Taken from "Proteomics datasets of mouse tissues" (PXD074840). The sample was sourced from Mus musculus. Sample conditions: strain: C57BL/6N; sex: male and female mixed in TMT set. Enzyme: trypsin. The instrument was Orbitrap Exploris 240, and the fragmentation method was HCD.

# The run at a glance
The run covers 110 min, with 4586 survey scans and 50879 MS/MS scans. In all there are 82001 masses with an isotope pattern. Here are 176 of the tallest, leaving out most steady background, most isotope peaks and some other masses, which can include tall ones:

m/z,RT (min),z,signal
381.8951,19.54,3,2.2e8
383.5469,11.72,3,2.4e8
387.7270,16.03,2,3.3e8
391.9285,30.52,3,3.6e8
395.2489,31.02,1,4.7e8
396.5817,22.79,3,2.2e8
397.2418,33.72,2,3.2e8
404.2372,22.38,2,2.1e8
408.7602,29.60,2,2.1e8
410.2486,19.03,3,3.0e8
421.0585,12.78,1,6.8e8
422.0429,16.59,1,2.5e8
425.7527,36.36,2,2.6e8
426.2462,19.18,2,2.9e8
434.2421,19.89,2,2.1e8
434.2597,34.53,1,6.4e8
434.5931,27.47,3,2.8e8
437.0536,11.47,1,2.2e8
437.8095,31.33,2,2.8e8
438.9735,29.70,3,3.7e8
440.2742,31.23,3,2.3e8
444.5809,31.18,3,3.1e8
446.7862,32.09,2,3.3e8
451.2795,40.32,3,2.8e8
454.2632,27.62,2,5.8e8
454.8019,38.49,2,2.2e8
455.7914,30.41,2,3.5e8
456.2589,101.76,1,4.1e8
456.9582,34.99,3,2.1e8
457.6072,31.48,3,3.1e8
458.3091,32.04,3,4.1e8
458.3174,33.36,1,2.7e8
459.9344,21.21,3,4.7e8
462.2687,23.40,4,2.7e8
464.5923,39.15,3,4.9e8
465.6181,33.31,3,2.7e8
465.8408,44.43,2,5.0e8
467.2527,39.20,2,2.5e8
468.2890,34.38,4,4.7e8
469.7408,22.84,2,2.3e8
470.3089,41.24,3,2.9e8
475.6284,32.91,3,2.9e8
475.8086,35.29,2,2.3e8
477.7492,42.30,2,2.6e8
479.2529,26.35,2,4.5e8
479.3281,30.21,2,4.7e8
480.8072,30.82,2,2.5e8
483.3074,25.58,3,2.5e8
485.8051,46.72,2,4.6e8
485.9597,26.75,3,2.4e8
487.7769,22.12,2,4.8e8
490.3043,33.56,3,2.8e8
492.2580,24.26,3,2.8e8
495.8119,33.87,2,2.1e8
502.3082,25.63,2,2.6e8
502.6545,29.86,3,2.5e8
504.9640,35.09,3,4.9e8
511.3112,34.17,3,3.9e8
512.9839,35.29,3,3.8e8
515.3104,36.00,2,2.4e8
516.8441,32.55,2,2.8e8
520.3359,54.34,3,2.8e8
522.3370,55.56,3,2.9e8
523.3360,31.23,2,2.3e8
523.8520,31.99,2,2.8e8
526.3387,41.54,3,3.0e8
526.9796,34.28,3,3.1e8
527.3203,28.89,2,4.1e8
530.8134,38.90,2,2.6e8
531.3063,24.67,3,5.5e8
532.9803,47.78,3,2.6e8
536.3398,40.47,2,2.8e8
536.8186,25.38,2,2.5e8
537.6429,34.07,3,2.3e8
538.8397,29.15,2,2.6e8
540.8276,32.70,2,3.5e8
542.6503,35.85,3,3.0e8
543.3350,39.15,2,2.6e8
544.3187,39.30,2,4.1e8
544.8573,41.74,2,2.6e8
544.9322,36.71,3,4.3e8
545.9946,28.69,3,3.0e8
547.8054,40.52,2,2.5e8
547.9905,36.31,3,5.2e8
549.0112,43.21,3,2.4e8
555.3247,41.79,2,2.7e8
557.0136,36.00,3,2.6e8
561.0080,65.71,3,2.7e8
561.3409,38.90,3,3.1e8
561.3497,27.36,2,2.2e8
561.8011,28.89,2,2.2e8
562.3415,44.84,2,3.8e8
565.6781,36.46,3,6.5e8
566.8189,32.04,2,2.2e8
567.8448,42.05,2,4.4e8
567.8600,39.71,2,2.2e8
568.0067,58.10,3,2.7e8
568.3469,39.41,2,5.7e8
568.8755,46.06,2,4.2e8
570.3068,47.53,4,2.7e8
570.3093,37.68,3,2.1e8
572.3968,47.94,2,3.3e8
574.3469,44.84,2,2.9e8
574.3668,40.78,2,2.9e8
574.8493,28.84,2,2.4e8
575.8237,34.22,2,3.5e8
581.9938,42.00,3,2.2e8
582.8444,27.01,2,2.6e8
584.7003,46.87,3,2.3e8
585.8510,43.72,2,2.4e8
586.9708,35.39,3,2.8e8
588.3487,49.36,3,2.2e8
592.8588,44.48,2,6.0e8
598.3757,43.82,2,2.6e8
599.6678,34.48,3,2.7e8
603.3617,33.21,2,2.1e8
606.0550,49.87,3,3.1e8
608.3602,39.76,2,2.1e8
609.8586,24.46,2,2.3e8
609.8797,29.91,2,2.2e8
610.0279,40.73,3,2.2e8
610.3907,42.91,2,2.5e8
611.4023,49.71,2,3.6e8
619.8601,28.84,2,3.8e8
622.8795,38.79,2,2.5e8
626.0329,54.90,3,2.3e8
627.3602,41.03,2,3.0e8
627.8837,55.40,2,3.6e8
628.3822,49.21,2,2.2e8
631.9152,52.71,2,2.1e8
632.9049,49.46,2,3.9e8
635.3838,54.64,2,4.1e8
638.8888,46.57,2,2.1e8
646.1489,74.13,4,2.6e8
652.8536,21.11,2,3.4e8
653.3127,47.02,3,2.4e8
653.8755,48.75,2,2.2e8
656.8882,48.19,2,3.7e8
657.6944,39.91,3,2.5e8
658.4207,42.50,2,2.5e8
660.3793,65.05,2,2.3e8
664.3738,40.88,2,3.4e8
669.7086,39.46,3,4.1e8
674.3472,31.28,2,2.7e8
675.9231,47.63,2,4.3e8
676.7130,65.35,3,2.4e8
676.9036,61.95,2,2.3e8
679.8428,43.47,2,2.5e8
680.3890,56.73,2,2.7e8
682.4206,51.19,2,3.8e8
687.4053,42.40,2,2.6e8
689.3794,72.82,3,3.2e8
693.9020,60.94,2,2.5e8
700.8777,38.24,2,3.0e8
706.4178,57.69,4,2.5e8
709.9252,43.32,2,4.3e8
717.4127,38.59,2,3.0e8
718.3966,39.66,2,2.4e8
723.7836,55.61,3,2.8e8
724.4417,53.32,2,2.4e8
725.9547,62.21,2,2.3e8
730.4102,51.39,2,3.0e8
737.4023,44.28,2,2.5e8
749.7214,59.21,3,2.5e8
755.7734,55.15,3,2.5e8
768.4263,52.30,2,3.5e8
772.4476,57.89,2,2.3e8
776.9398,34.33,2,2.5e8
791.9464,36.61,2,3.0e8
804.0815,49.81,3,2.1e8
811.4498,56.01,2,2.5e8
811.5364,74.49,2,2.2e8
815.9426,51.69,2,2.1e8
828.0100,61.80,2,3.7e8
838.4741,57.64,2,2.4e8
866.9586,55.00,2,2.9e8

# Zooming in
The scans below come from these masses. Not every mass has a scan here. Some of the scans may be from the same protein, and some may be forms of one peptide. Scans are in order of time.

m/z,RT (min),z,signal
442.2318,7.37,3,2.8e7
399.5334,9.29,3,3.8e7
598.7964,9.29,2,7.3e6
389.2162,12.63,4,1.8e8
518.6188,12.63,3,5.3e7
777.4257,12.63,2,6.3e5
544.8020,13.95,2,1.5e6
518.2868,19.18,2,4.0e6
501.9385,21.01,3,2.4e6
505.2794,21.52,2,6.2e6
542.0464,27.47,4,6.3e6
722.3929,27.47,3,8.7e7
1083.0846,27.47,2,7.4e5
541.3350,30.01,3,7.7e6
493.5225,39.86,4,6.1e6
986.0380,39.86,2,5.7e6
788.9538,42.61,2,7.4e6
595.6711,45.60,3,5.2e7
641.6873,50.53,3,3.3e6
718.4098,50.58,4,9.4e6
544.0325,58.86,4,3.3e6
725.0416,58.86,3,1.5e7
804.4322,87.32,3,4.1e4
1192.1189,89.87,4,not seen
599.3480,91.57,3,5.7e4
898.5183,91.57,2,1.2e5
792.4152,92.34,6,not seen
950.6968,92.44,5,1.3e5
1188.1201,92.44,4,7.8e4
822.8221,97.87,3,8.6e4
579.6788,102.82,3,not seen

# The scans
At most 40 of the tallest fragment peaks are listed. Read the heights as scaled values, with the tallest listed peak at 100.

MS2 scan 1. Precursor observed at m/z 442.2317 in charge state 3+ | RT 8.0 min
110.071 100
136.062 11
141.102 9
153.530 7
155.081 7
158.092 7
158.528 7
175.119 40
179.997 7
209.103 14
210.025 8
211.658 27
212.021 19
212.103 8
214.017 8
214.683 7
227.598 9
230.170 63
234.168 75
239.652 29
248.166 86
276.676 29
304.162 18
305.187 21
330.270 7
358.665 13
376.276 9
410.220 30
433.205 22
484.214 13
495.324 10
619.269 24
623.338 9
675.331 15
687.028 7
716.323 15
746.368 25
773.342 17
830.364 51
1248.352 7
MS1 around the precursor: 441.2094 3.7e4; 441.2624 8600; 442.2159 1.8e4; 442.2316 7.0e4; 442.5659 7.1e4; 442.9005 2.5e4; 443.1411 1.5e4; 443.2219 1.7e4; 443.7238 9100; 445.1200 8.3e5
Rank 1: (tmt)-KHGGPADEER [90%]; else K(tmt)HGGPADEER [10%]
Protein: Superoxide dismutase [Cu-Zn] (Sod1, P08228)
Fragment annotation under the best match: 175.119 y1, 304.162 y2, 433.205 y3, 619.269 y5, 716.323 y6, 358.665 y6++, 773.342 y7, 830.364 y8, 484.214 y9++, 495.324 b2, 248.166 b2++, 276.676 b3++, 305.187 b4++, 158.092 y1-NH3, 239.652 b2-NH3++, 330.270 a1, 155.081 internal GP, 212.103 internal GGP, 110.071 imm(H), 230.170 intact tag

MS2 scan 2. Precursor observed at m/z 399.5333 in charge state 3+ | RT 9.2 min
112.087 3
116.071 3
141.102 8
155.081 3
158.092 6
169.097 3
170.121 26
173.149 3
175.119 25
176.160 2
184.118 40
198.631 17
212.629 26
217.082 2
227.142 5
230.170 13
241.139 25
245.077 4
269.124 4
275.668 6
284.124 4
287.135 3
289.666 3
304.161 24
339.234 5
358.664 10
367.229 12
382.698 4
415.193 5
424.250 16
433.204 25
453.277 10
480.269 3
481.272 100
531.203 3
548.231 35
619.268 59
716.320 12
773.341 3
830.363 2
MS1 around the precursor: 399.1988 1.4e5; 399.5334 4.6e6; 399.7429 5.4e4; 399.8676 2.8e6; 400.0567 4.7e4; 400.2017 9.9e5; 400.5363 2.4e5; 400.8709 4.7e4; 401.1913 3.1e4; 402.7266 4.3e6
Against scan 1, the neutral mass is about 128.10 Da lighter. Recurring here: scan 1's y1, y2, y3, y5, y6, y6++, y7 and y8. Moved by the same mass, divided by the ion's charge: that scan's b2 to 367.229 (b1 here), b2++ to 184.118 (b1++ here), b3++ to 212.629 (b2++ here), b4++ to 241.139 (b3++ here).
Rank 1: (tmt)-HGGPADEER [99%]
Protein: Superoxide dismutase [Cu-Zn] (Sod1, P08228)
Fragment annotation: 175.119 y1, 304.161 y2, 433.204 y3, 548.231 y4, 619.268 y5, 716.320 y6, 358.664 y6++, 773.341 y7, 830.363 y8, 367.229 b1, 184.118 b1++, 424.250 b2, 212.629 b2++, 481.272 b3, 241.139 b3++, 289.666 b4++, 382.698 b6++, 158.092 y1-NH3, 287.135 y2-NH3, 415.193 y3-H2O, 531.203 y4-NH3, 339.234 a1, 453.277 a3, 141.102 internal PA-CO, 155.081 internal GP, 169.097 internal PA, 217.082 internal DE-CO, 245.077 internal DE, 284.124 internal PAD, 112.087 imm(R-NH3), 230.170 intact tag

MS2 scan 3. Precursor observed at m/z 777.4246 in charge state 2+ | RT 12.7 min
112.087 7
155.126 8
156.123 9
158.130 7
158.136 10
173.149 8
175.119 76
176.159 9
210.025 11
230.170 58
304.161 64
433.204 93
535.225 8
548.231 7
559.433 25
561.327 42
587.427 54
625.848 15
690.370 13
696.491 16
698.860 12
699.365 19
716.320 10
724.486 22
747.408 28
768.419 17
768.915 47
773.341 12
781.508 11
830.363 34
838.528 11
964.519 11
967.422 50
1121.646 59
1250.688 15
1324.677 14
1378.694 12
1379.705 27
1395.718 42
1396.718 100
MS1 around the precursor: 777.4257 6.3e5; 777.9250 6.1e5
Against scan 1, the neutral mass is about 229.16 Da heavier. Shared peaks include scan 1's y1, y2, y3, y6, y7 and y8. Shifted by that mass: scan 1's b2 to 724.486.
Rank 1: (tmt)-K(tmt)HGGPADEER [99%]
Protein: Superoxide dismutase [Cu-Zn] (Sod1, P08228)
Fragment annotation: 175.119 y1, 304.161 y2, 433.204 y3, 548.231 y4, 716.320 y6, 773.341 y7, 830.363 y8, 967.422 y9, 587.427 b1, 724.486 b2, 781.508 b3, 838.528 b4, 1121.646 b7, 561.327 b7++, 1250.688 b8, 625.848 b8++, 690.370 b9++, 559.433 a1, 696.491 a2, 768.419 parent-H2O++, 768.915 parent-NH3++, 112.087 imm(R-NH3), 230.170 intact tag

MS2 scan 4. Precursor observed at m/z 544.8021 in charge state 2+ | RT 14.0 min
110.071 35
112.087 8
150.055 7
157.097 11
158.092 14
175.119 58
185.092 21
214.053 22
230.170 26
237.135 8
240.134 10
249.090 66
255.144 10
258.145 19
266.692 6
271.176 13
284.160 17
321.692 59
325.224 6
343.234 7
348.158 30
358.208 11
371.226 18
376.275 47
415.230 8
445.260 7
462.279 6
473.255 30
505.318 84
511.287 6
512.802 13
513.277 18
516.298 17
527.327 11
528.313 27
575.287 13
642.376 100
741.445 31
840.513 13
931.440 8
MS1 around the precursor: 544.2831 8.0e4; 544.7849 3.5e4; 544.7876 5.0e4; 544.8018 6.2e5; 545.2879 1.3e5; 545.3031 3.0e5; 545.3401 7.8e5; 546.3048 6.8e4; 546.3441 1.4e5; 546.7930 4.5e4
Rank 1: TM(ox)VVHEK(tmt) [99%]
Protein: Superoxide dismutase [Cu-Zn] (Sod1, P08228)
Fragment annotation: 376.275 y1, 505.318 y2, 642.376 y3, 741.445 y4, 371.226 y4++, 840.513 y5, 249.090 b2, 348.158 b3, 185.092 b2-CH4SO, 284.160 b3-CH4SO, 512.802 parent-CH4SO++, 237.135 internal VH, 110.071 imm(H), 230.170 intact tag

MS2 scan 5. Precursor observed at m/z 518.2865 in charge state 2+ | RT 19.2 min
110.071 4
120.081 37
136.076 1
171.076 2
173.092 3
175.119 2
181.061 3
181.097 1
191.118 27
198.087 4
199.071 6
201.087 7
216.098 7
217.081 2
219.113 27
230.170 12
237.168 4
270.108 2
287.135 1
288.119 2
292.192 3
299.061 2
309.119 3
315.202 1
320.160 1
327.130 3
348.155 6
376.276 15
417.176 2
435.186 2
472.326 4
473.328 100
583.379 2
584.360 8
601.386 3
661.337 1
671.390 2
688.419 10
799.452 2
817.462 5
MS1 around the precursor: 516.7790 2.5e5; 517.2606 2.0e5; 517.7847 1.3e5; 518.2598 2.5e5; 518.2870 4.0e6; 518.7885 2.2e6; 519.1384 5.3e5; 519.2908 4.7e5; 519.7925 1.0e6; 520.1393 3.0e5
Rank 1: FAESQPK(tmt) [99%]
Protein: Elongation factor 1-gamma (Eef1g, Q9D8N0)
Fragment annotation: 376.276 y1, 473.328 y2, 601.386 y3, 688.419 y4, 817.462 y5, 219.113 b2, 348.155 b3, 435.186 b4, 583.379 y3-H2O, 584.360 y3-NH3, 671.390 y4-NH3, 799.452 y5-H2O, 417.176 b4-H2O, 191.118 a2, 320.160 a3, 173.092 internal AE-CO, 198.087 internal SQ-H2O, 199.071 internal ES-H2O, 201.087 internal AE, 216.098 internal SQ, 217.081 internal ES, 270.108 internal AES-H2O, 288.119 internal AES, 120.081 imm(F), 230.170 intact tag

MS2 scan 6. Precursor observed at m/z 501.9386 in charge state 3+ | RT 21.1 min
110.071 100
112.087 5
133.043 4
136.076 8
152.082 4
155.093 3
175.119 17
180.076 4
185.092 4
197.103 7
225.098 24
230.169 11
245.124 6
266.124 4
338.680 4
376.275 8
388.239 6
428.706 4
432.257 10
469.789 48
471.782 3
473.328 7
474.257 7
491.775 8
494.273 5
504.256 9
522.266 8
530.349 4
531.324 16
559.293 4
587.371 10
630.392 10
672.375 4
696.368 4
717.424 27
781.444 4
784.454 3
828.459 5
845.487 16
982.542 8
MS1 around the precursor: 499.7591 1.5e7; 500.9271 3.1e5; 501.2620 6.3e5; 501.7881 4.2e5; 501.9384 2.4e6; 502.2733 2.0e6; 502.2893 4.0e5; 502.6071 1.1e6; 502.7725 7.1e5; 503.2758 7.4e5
Rank 1: (tmt)-PSFDPNLSELR [30%]
Fragment annotation: 175.119 y1, 828.459 y7, 112.087 imm(R-NH3), 230.169 intact tag

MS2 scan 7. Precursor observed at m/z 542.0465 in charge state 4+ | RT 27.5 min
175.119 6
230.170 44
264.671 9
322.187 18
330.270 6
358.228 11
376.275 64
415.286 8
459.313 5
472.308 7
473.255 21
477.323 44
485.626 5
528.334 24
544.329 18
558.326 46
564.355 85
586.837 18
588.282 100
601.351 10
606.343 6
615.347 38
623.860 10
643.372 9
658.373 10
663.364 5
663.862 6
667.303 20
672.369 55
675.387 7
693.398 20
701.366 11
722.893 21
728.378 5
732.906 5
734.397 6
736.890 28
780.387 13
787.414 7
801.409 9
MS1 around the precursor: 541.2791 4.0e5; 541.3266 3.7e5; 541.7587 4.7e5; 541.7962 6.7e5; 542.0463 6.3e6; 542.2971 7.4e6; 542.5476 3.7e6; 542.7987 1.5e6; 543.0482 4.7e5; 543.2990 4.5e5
Rank 1: (tmt)-QDDLGK(tmt)GGNEESTK(tmt) [99%]
Protein: Superoxide dismutase [Cu-Zn] (Sod1, P08228)
Fragment annotation: 376.275 y1, 477.323 y2, 564.355 y3, 693.398 y4, 732.906 y10++, 358.228 b1, 473.255 b2, 588.282 b3, 701.366 b4, 558.326 b6++, 586.837 b7++, 615.347 b8++, 672.369 b9++, 736.890 b10++, 801.409 b11++, 459.313 y2-H2O, 675.387 y4-H2O, 606.343 b8-H2O++, 663.364 b9-H2O++, 663.862 b9-NH3++, 728.378 b10-NH3++, 415.286 internal GK(tmt), 472.308 internal GK(tmt)G, 230.170 intact tag

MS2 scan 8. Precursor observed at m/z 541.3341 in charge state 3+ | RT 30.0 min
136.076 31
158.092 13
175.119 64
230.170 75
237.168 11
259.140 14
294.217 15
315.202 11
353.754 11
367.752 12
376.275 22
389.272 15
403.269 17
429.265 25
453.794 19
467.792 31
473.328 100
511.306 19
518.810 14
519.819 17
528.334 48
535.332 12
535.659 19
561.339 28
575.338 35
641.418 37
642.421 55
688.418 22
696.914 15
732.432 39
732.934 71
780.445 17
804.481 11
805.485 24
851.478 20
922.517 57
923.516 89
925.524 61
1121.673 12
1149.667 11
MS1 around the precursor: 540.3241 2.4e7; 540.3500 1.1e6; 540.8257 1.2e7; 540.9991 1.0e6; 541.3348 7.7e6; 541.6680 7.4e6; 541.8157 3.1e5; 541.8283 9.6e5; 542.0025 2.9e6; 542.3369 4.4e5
Against scan 5, the neutral mass is about 586.42 Da heavier. The peaks in common include that scan's y1, y2 and y4.
Rank 1: (tmt)-K(tmt)FAESQPK(tmt) [99%]
Protein: Elongation factor 1-gamma (Eef1g, Q9D8N0)
Fragment annotation: 376.275 y1, 473.328 y2, 237.168 y2++, 688.418 y4, 294.217 b1++, 367.752 b2++, 403.269 b3++, 467.792 b4++, 511.306 b5++, 1149.667 b6, 575.338 b6++, 1121.673 a6, 535.332 parent-H2O+++, 535.659 parent-NH3+++, 230.170 intact tag

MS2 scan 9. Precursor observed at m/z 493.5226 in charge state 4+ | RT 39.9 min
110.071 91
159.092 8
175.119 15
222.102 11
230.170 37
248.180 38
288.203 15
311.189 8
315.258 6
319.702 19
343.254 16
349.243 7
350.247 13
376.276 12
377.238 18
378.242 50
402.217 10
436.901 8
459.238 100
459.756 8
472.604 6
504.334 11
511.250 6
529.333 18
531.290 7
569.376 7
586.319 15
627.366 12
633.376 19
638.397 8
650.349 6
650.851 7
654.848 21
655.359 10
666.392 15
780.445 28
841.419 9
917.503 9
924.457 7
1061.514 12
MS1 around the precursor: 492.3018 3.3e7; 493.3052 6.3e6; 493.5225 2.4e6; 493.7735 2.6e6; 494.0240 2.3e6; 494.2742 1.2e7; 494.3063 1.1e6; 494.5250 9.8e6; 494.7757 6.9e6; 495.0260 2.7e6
Rank 1: (tmt)-GDGPVQGTIHFEQK(tmt) [99%]
Protein: Superoxide dismutase [Cu-Zn] (Sod1, P08228)
Fragment annotation: 376.276 y1, 504.334 y2, 633.376 y3, 780.445 y4, 917.503 y5, 472.604 y10+++, 402.217 b2, 459.238 b3, 655.359 b5, 586.319 y8-NH3++, 650.349 y9-NH3++, 924.457 b8-NH3, 627.366 a5, 110.071 imm(H), 230.170 intact tag, 650.851 y9-NH3++ isotope

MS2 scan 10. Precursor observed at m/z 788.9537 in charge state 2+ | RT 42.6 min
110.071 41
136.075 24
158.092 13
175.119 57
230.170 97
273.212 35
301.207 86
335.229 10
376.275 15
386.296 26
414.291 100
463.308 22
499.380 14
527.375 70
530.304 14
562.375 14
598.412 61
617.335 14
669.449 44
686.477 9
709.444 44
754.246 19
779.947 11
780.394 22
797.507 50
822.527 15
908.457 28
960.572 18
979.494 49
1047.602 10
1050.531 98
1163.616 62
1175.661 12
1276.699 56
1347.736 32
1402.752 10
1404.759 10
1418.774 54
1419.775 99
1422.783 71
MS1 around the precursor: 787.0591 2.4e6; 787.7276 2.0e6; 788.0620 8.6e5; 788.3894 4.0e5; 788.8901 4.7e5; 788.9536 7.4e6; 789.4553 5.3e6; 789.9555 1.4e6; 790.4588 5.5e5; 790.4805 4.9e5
Rank 1: (tmt)-ALIAAQYSGAQVR [99%]
Protein: Elongation factor 1-gamma (Eef1g, Q9D8N0)
Fragment annotation: 175.119 y1, 530.304 y5, 617.335 y6, 780.394 y7, 908.457 y8, 979.494 y9, 1050.531 y10, 1163.616 y11, 1276.699 y12, 301.207 b1, 414.291 b2, 527.375 b3, 598.412 b4, 669.449 b5, 797.507 b6, 960.572 b7, 1047.602 b8, 1175.661 b10, 158.092 y1-NH3, 273.212 a1, 386.296 a2, 499.380 a3, 779.947 parent-H2O++, 136.075 imm(Y), 230.170 intact tag

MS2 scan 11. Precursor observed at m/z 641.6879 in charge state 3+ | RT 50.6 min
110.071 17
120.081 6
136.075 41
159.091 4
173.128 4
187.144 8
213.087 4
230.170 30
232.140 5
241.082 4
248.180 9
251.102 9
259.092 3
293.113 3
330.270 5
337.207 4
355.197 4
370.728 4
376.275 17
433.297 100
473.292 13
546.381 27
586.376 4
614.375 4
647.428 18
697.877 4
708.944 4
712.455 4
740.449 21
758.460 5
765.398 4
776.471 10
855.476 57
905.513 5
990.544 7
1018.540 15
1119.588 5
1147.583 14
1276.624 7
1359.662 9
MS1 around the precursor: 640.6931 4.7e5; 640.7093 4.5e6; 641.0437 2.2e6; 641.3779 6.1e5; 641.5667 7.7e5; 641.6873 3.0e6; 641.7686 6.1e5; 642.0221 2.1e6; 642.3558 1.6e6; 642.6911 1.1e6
Rank 1: unassigned

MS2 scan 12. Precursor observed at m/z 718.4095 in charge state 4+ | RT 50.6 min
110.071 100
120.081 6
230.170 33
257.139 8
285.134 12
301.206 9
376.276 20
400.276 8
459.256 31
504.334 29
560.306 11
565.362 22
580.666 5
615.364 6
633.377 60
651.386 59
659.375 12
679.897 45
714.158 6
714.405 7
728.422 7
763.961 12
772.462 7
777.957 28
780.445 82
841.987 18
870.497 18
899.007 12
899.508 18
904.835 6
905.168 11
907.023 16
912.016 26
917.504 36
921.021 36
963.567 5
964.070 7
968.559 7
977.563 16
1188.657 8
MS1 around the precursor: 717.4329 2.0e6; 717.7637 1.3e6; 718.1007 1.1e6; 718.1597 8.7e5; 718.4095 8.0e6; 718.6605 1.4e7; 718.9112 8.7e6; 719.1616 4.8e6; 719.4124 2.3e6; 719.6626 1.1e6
Against scan 9, this peptide measures about 899.55 Da heavier. The peaks in common include that scan's y1, y2, y3, y4 and y5.
Rank 1: (tmt)-AVC(cam)VLK(tmt)GDGPVQGTIHFEQK(tmt) [99%]
Protein: Superoxide dismutase [Cu-Zn] (Sod1, P08228)
Fragment annotation: 376.276 y1, 504.334 y2, 633.377 y3, 780.445 y4, 917.504 y5, 459.256 y5++, 1188.657 y8, 301.206 b1, 400.276 b2, 560.306 b3, 659.375 b4, 772.462 b5, 565.362 b6++, 651.386 b8++, 679.897 b9++, 728.422 b10++, 777.957 b11++, 841.987 b12++, 870.497 b13++, 921.021 b14++, 977.563 b15++, 615.364 y3-H2O, 912.016 b14-H2O++, 968.559 b15-H2O++, 714.158 parent-NH3++++, 257.139 internal HF-CO, 285.134 internal HF, 110.071 imm(H), 120.081 imm(F), 230.170 intact tag, 714.405 parent-NH3++++ isotope

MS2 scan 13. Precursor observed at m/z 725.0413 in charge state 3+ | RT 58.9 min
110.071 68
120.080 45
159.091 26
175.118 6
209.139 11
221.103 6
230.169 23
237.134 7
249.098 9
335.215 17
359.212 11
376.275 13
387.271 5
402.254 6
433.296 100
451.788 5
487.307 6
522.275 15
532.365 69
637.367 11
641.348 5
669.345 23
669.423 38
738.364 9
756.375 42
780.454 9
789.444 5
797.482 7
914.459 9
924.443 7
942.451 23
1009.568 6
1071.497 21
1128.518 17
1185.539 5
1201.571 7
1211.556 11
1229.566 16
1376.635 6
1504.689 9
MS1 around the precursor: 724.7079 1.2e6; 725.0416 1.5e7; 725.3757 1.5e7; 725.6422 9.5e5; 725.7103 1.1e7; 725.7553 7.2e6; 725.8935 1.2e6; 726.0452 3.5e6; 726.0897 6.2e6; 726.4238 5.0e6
Rank 1: (tmt)-EYFSWEGTFQHVGK(tmt) [99%]
Protein: Elongation factor 1-gamma (Eef1g, Q9D8N0)
Fragment annotation: 376.275 y1, 433.296 y2, 532.365 y3, 669.423 y4, 335.215 y4++, 797.482 y5, 359.212 b1, 522.275 b2, 669.345 b3, 756.375 b4, 942.451 b5, 1071.497 b6, 1128.518 b7, 1229.566 b8, 1376.635 b9, 1504.689 b10, 780.454 y5-NH3, 738.364 b4-H2O, 924.443 b5-H2O, 1211.556 b8-H2O, 641.348 a3, 914.459 a5, 1201.571 a8, 209.139 internal HV-CO, 237.134 internal HV, 110.071 imm(H), 120.080 imm(F), 159.091 imm(W), 230.169 intact tag

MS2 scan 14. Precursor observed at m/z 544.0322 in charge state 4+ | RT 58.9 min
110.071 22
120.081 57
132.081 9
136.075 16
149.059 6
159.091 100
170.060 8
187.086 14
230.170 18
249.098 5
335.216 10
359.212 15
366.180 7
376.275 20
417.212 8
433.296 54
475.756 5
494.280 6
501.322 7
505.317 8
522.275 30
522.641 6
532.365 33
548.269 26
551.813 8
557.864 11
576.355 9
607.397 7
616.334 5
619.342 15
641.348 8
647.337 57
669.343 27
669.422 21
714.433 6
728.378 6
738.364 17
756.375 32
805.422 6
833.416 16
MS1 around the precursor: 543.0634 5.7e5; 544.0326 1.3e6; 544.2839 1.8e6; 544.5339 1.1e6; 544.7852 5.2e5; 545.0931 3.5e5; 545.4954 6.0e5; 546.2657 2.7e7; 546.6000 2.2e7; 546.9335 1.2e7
The same neutral mass as scan 13, at another charge and at about the same time. Shared peaks include that scan's b2, b3, b4, y1, y2, y3, y4 and y4++.
Rank 1: (tmt)-EYFSWEGTFQHVGK(tmt) [99%]
Protein: Elongation factor 1-gamma (Eef1g, Q9D8N0)
Fragment annotation: 376.275 y1, 433.296 y2, 532.365 y3, 669.422 y4, 335.216 y4++, 551.813 y8++, 616.334 y9++, 359.212 b1, 522.275 b2, 669.343 b3, 756.375 b4, 738.364 b4-H2O, 494.280 a2, 641.348 a3, 728.378 a4, 110.071 imm(H), 120.081 imm(F), 136.075 imm(Y), 159.091 imm(W), 230.170 intact tag

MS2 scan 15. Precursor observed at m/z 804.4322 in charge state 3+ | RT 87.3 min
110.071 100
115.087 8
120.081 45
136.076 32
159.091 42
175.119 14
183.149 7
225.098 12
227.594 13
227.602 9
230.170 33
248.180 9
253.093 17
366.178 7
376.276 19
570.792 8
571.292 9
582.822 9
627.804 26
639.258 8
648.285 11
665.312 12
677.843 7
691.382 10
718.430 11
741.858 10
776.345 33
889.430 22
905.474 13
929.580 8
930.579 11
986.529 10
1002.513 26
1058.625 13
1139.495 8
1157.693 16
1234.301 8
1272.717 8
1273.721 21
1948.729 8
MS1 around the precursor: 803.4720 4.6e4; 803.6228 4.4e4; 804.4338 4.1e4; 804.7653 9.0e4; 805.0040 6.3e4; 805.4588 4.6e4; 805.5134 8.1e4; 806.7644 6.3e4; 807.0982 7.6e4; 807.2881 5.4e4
Rank 1: (tmt)-EC(cam)EQILHDVEVLSSLALAR [99%]
Protein: Alpha-mannosidase 2C1 (Man2c1, Q91W89)
Fragment annotation: 175.119 y1, 929.580 y9, 1058.625 y10, 1157.693 y11, 1272.717 y12, 648.285 b3, 776.345 b4, 889.430 b5, 1002.513 b6, 627.804 b8++, 741.858 b10++, 225.098 internal HD-CO, 253.093 internal HD, 366.178 internal LHD, 110.071 imm(H), 230.170 intact tag

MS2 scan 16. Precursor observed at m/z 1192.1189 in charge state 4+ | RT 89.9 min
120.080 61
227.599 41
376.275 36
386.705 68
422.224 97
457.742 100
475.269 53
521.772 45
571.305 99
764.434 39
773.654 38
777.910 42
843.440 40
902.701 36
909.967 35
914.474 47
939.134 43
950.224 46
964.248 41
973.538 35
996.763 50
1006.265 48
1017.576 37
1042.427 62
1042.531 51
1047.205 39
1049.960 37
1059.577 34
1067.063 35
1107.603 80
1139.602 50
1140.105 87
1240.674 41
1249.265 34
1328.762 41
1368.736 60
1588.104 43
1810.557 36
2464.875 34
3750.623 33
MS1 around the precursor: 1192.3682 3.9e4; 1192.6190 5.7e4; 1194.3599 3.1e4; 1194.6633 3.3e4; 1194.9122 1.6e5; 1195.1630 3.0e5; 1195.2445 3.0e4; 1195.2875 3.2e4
Rank 1: (tmt)-GSTPEAAAQVVQWVSFADSDIVPPASTWVFPTLGIM(ox)HHNK(tmt) [60%]
Protein: Elongation factor 1-gamma (Eef1g, Q9D8N0), if the peptide is right
Fragment annotation: 376.275 y1, 764.434 y4, 1139.602 y18++, 475.269 b3, 843.440 b7, 914.474 b8, 1042.531 b9, 1240.674 b11, 1368.736 b12, 1017.576 y7-CH4SO, 1328.762 y10-CH4SO, 1107.603 y18-CH4SO++, 120.080 imm(F), 1140.105 y18++ isotope

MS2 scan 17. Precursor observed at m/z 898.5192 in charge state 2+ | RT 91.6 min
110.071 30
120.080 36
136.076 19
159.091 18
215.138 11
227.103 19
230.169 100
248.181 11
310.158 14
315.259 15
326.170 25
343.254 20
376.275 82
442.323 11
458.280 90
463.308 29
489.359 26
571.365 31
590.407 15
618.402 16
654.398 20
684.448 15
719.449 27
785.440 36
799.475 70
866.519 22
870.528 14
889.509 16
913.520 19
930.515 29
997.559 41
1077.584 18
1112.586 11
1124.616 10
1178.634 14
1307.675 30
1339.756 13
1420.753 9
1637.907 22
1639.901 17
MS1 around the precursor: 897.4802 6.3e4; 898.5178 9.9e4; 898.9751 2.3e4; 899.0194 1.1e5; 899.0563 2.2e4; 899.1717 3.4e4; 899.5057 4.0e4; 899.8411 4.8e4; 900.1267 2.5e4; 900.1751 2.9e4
Rank 1: (tmt)-LDILDMFTEIK(tmt) [99%]
Protein: Adenylosuccinate synthetase isozyme 2 (Adss2, P46664)
Fragment annotation: 376.275 y1, 489.359 y2, 618.402 y3, 719.449 y4, 866.519 y5, 997.559 y6, 1112.586 y7, 343.254 b1, 458.280 b2, 571.365 b3, 684.448 b4, 799.475 b5, 930.515 b6, 1077.584 b7, 1178.634 b8, 1307.675 b9, 1420.753 b10, 315.259 a1, 889.509 parent-H2O++, 120.080 imm(F), 230.169 intact tag

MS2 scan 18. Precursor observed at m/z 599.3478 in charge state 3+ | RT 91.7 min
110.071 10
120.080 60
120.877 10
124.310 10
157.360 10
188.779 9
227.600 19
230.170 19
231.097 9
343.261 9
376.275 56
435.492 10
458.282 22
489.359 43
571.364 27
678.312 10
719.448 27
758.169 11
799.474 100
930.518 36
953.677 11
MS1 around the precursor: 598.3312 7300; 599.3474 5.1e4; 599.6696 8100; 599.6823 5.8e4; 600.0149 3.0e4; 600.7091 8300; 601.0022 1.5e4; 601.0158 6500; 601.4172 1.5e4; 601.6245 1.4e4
The same neutral mass as scan 17, at another charge and at about the same time. Shared peaks include scan 17's b2, b3, b5, b6, y1, y2 and y4.
Rank 1: (tmt)-LDILDMFTEIK(tmt) [99%]
Protein: Adenylosuccinate synthetase isozyme 2 (Adss2, P46664)
Fragment annotation: 376.275 y1, 489.359 y2, 719.448 y4, 458.282 b2, 571.364 b3, 799.474 b5, 930.518 b6, 231.097 internal TE, 120.080 imm(F), 230.170 intact tag

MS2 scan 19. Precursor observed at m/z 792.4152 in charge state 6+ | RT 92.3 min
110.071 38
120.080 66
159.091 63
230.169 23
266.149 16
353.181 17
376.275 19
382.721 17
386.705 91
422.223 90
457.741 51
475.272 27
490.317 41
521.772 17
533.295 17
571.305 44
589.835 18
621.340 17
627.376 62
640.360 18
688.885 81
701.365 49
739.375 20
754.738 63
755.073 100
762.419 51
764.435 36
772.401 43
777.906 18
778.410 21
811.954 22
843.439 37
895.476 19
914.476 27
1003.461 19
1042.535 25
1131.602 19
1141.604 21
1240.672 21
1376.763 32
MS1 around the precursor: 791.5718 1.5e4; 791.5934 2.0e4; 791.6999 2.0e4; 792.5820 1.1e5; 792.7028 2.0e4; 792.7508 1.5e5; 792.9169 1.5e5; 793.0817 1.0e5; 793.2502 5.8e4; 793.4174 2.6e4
Rank 1: (tmt)-GSTPEAAAQVVQWVSFADSDIVPPASTWVFPTLGIMHHNK(tmt) [99%]
Protein: Elongation factor 1-gamma (Eef1g, Q9D8N0)
Fragment annotation: 376.275 y1, 490.317 y2, 627.376 y3, 764.435 y4, 382.721 y4++, 895.476 y5, 533.295 y7++, 589.835 y8++, 640.360 y9++, 1376.763 y10, 688.885 y10++, 762.419 y11++, 811.954 y12++, 1131.602 y18++, 754.738 y18+++, 475.272 b3, 701.365 b5, 772.401 b6, 843.439 b7, 914.476 b8, 1042.535 b9, 1141.604 b10, 1240.672 b11, 266.149 internal PPA, 353.181 internal PPAS, 110.071 imm(H), 120.080 imm(F), 159.091 imm(W), 230.169 intact tag, 755.073 y18+++ isotope

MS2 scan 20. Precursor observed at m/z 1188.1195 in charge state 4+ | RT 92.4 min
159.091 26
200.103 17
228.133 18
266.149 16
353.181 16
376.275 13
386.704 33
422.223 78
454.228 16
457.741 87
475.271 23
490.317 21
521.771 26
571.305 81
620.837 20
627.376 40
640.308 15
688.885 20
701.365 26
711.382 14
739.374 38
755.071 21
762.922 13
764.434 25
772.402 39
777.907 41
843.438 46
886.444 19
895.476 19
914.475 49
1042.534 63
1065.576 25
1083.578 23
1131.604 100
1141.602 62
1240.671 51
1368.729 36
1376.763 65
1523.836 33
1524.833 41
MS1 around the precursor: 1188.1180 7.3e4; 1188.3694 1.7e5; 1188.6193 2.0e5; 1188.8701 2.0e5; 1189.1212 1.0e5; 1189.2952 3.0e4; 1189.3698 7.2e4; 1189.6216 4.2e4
The same neutral mass as scan 19, at another charge and at about the same time. The peaks in common include that scan's y1, y2, y3, y4, y5, y10, y10++ and y18++.
Rank 1: (tmt)-GSTPEAAAQVVQWVSFADSDIVPPASTWVFPTLGIMHHNK(tmt) [90%]
Protein: Elongation factor 1-gamma (Eef1g, Q9D8N0)
Fragment annotation: 376.275 y1, 490.317 y2, 627.376 y3, 764.434 y4, 895.476 y5, 1065.576 y7, 1376.763 y10, 688.885 y10++, 1523.836 y11, 1131.604 y18++, 475.271 b3, 701.365 b5, 772.402 b6, 843.438 b7, 914.475 b8, 1042.534 b9, 1141.602 b10, 1240.671 b11, 1368.729 b12, 200.103 internal AQ, 228.133 internal QV, 266.149 internal PPA, 353.181 internal PPAS, 454.228 internal PPAST, 640.308 internal PPASTW, 159.091 imm(W), 1524.833 y11 isotope

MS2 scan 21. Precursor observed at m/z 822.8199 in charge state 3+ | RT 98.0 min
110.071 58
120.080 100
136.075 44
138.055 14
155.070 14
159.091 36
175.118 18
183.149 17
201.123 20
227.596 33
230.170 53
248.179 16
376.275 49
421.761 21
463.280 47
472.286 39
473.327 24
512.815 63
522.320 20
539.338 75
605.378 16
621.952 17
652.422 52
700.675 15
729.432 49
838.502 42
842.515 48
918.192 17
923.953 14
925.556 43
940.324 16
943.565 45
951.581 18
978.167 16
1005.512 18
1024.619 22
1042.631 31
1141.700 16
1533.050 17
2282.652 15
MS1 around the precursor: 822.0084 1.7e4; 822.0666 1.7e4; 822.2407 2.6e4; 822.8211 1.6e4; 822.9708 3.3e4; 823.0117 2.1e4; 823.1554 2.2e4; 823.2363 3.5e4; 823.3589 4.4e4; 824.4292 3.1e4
Rank 1: (tmt)-VTLADITVVC(cam)TLLWLYK(tmt) [99%]
Protein: Elongation factor 1-gamma (Eef1g, Q9D8N0)
Fragment annotation: 376.275 y1, 539.338 y2, 652.422 y3, 838.502 y4, 951.581 y5, 729.432 b5, 842.515 b6, 943.565 b7, 1042.631 b8, 1141.700 b9, 925.556 b7-H2O, 1024.619 b8-H2O, 201.123 internal TV, 136.075 imm(Y), 159.091 imm(W), 230.170 intact tag

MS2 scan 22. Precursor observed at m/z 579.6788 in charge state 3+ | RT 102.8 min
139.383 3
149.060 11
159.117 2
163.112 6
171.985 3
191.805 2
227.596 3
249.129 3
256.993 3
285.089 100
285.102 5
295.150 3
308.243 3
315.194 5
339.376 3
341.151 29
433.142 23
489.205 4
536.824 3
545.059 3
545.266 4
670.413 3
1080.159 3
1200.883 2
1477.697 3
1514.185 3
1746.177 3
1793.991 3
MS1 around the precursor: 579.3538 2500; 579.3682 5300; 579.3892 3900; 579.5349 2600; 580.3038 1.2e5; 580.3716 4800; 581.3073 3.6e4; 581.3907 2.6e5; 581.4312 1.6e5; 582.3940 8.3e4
Rank 1: no peptide assigned

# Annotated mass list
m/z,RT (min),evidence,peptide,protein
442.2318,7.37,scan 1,(tmt)-KHGGPADEER (site uncertain),Sod1
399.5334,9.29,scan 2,(tmt)-HGGPADEER,Sod1
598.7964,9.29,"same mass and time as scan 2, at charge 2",(tmt)-HGGPADEER,Sod1
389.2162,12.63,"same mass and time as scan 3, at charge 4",(tmt)-K(tmt)HGGPADEER,Sod1
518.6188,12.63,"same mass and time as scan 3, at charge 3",(tmt)-K(tmt)HGGPADEER,Sod1
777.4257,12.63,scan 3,(tmt)-K(tmt)HGGPADEER,Sod1
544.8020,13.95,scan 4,TM(ox)VVHEK(tmt),Sod1
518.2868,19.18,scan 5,FAESQPK(tmt),Eef1g
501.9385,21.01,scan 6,(tmt)-PSFDPNLSELR (only a guess),-
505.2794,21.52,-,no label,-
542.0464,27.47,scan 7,(tmt)-QDDLGK(tmt)GGNEESTK(tmt),Sod1
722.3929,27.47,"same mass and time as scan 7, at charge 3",(tmt)-QDDLGK(tmt)GGNEESTK(tmt),Sod1
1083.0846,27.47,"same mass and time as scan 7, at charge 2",(tmt)-QDDLGK(tmt)GGNEESTK(tmt),Sod1
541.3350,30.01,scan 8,(tmt)-K(tmt)FAESQPK(tmt),Eef1g
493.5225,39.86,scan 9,(tmt)-GDGPVQGTIHFEQK(tmt),Sod1
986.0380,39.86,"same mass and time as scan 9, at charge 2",(tmt)-GDGPVQGTIHFEQK(tmt),Sod1
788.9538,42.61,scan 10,(tmt)-ALIAAQYSGAQVR,Eef1g
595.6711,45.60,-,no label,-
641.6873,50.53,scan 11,no label,-
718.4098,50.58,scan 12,(tmt)-AVC(cam)VLK(tmt)GDGPVQGTIHFEQK(tmt),Sod1
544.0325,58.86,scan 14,(tmt)-EYFSWEGTFQHVGK(tmt),Eef1g
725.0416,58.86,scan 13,(tmt)-EYFSWEGTFQHVGK(tmt),Eef1g
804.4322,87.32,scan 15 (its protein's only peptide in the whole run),(tmt)-EC(cam)EQILHDVEVLSSLALAR,Man2c1 (rests on one peptide)
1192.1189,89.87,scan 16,(tmt)-GSTPEAAAQVVQWVSFADSDIVPPASTWVFPTLGIM(ox)HHNK(tmt) (uncertain),"Eef1g, if the peptide is right"
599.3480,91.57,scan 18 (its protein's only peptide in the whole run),(tmt)-LDILDMFTEIK(tmt),Adss2 (rests on one peptide)
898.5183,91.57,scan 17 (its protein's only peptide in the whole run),(tmt)-LDILDMFTEIK(tmt),Adss2 (rests on one peptide)
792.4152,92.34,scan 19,(tmt)-GSTPEAAAQVVQWVSFADSDIVPPASTWVFPTLGIMHHNK(tmt),Eef1g
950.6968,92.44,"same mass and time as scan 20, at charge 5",(tmt)-GSTPEAAAQVVQWVSFADSDIVPPASTWVFPTLGIMHHNK(tmt),Eef1g
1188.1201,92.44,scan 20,(tmt)-GSTPEAAAQVVQWVSFADSDIVPPASTWVFPTLGIMHHNK(tmt),Eef1g
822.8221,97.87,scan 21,(tmt)-VTLADITVVC(cam)TLLWLYK(tmt),Eef1g
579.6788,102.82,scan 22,no label,-

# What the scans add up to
- Scans 1, 2, 3, 4, 7, 9 and 12: 6 peptides of Superoxide dismutase [Cu-Zn] (Sod1, P08228). These scans cover residues 5-24, 71-80 and 117-137 of its 154 residues.
- Scans 5, 8, 10, 13, 14, 19, 20 and 21: 6 peptides of Elongation factor 1-gamma (Eef1g, Q9D8N0). These scans cover residues 18-30, 86-125, 157-173, 220-227 and 415-428 of its 437 residues. Scan 16 may belong here too.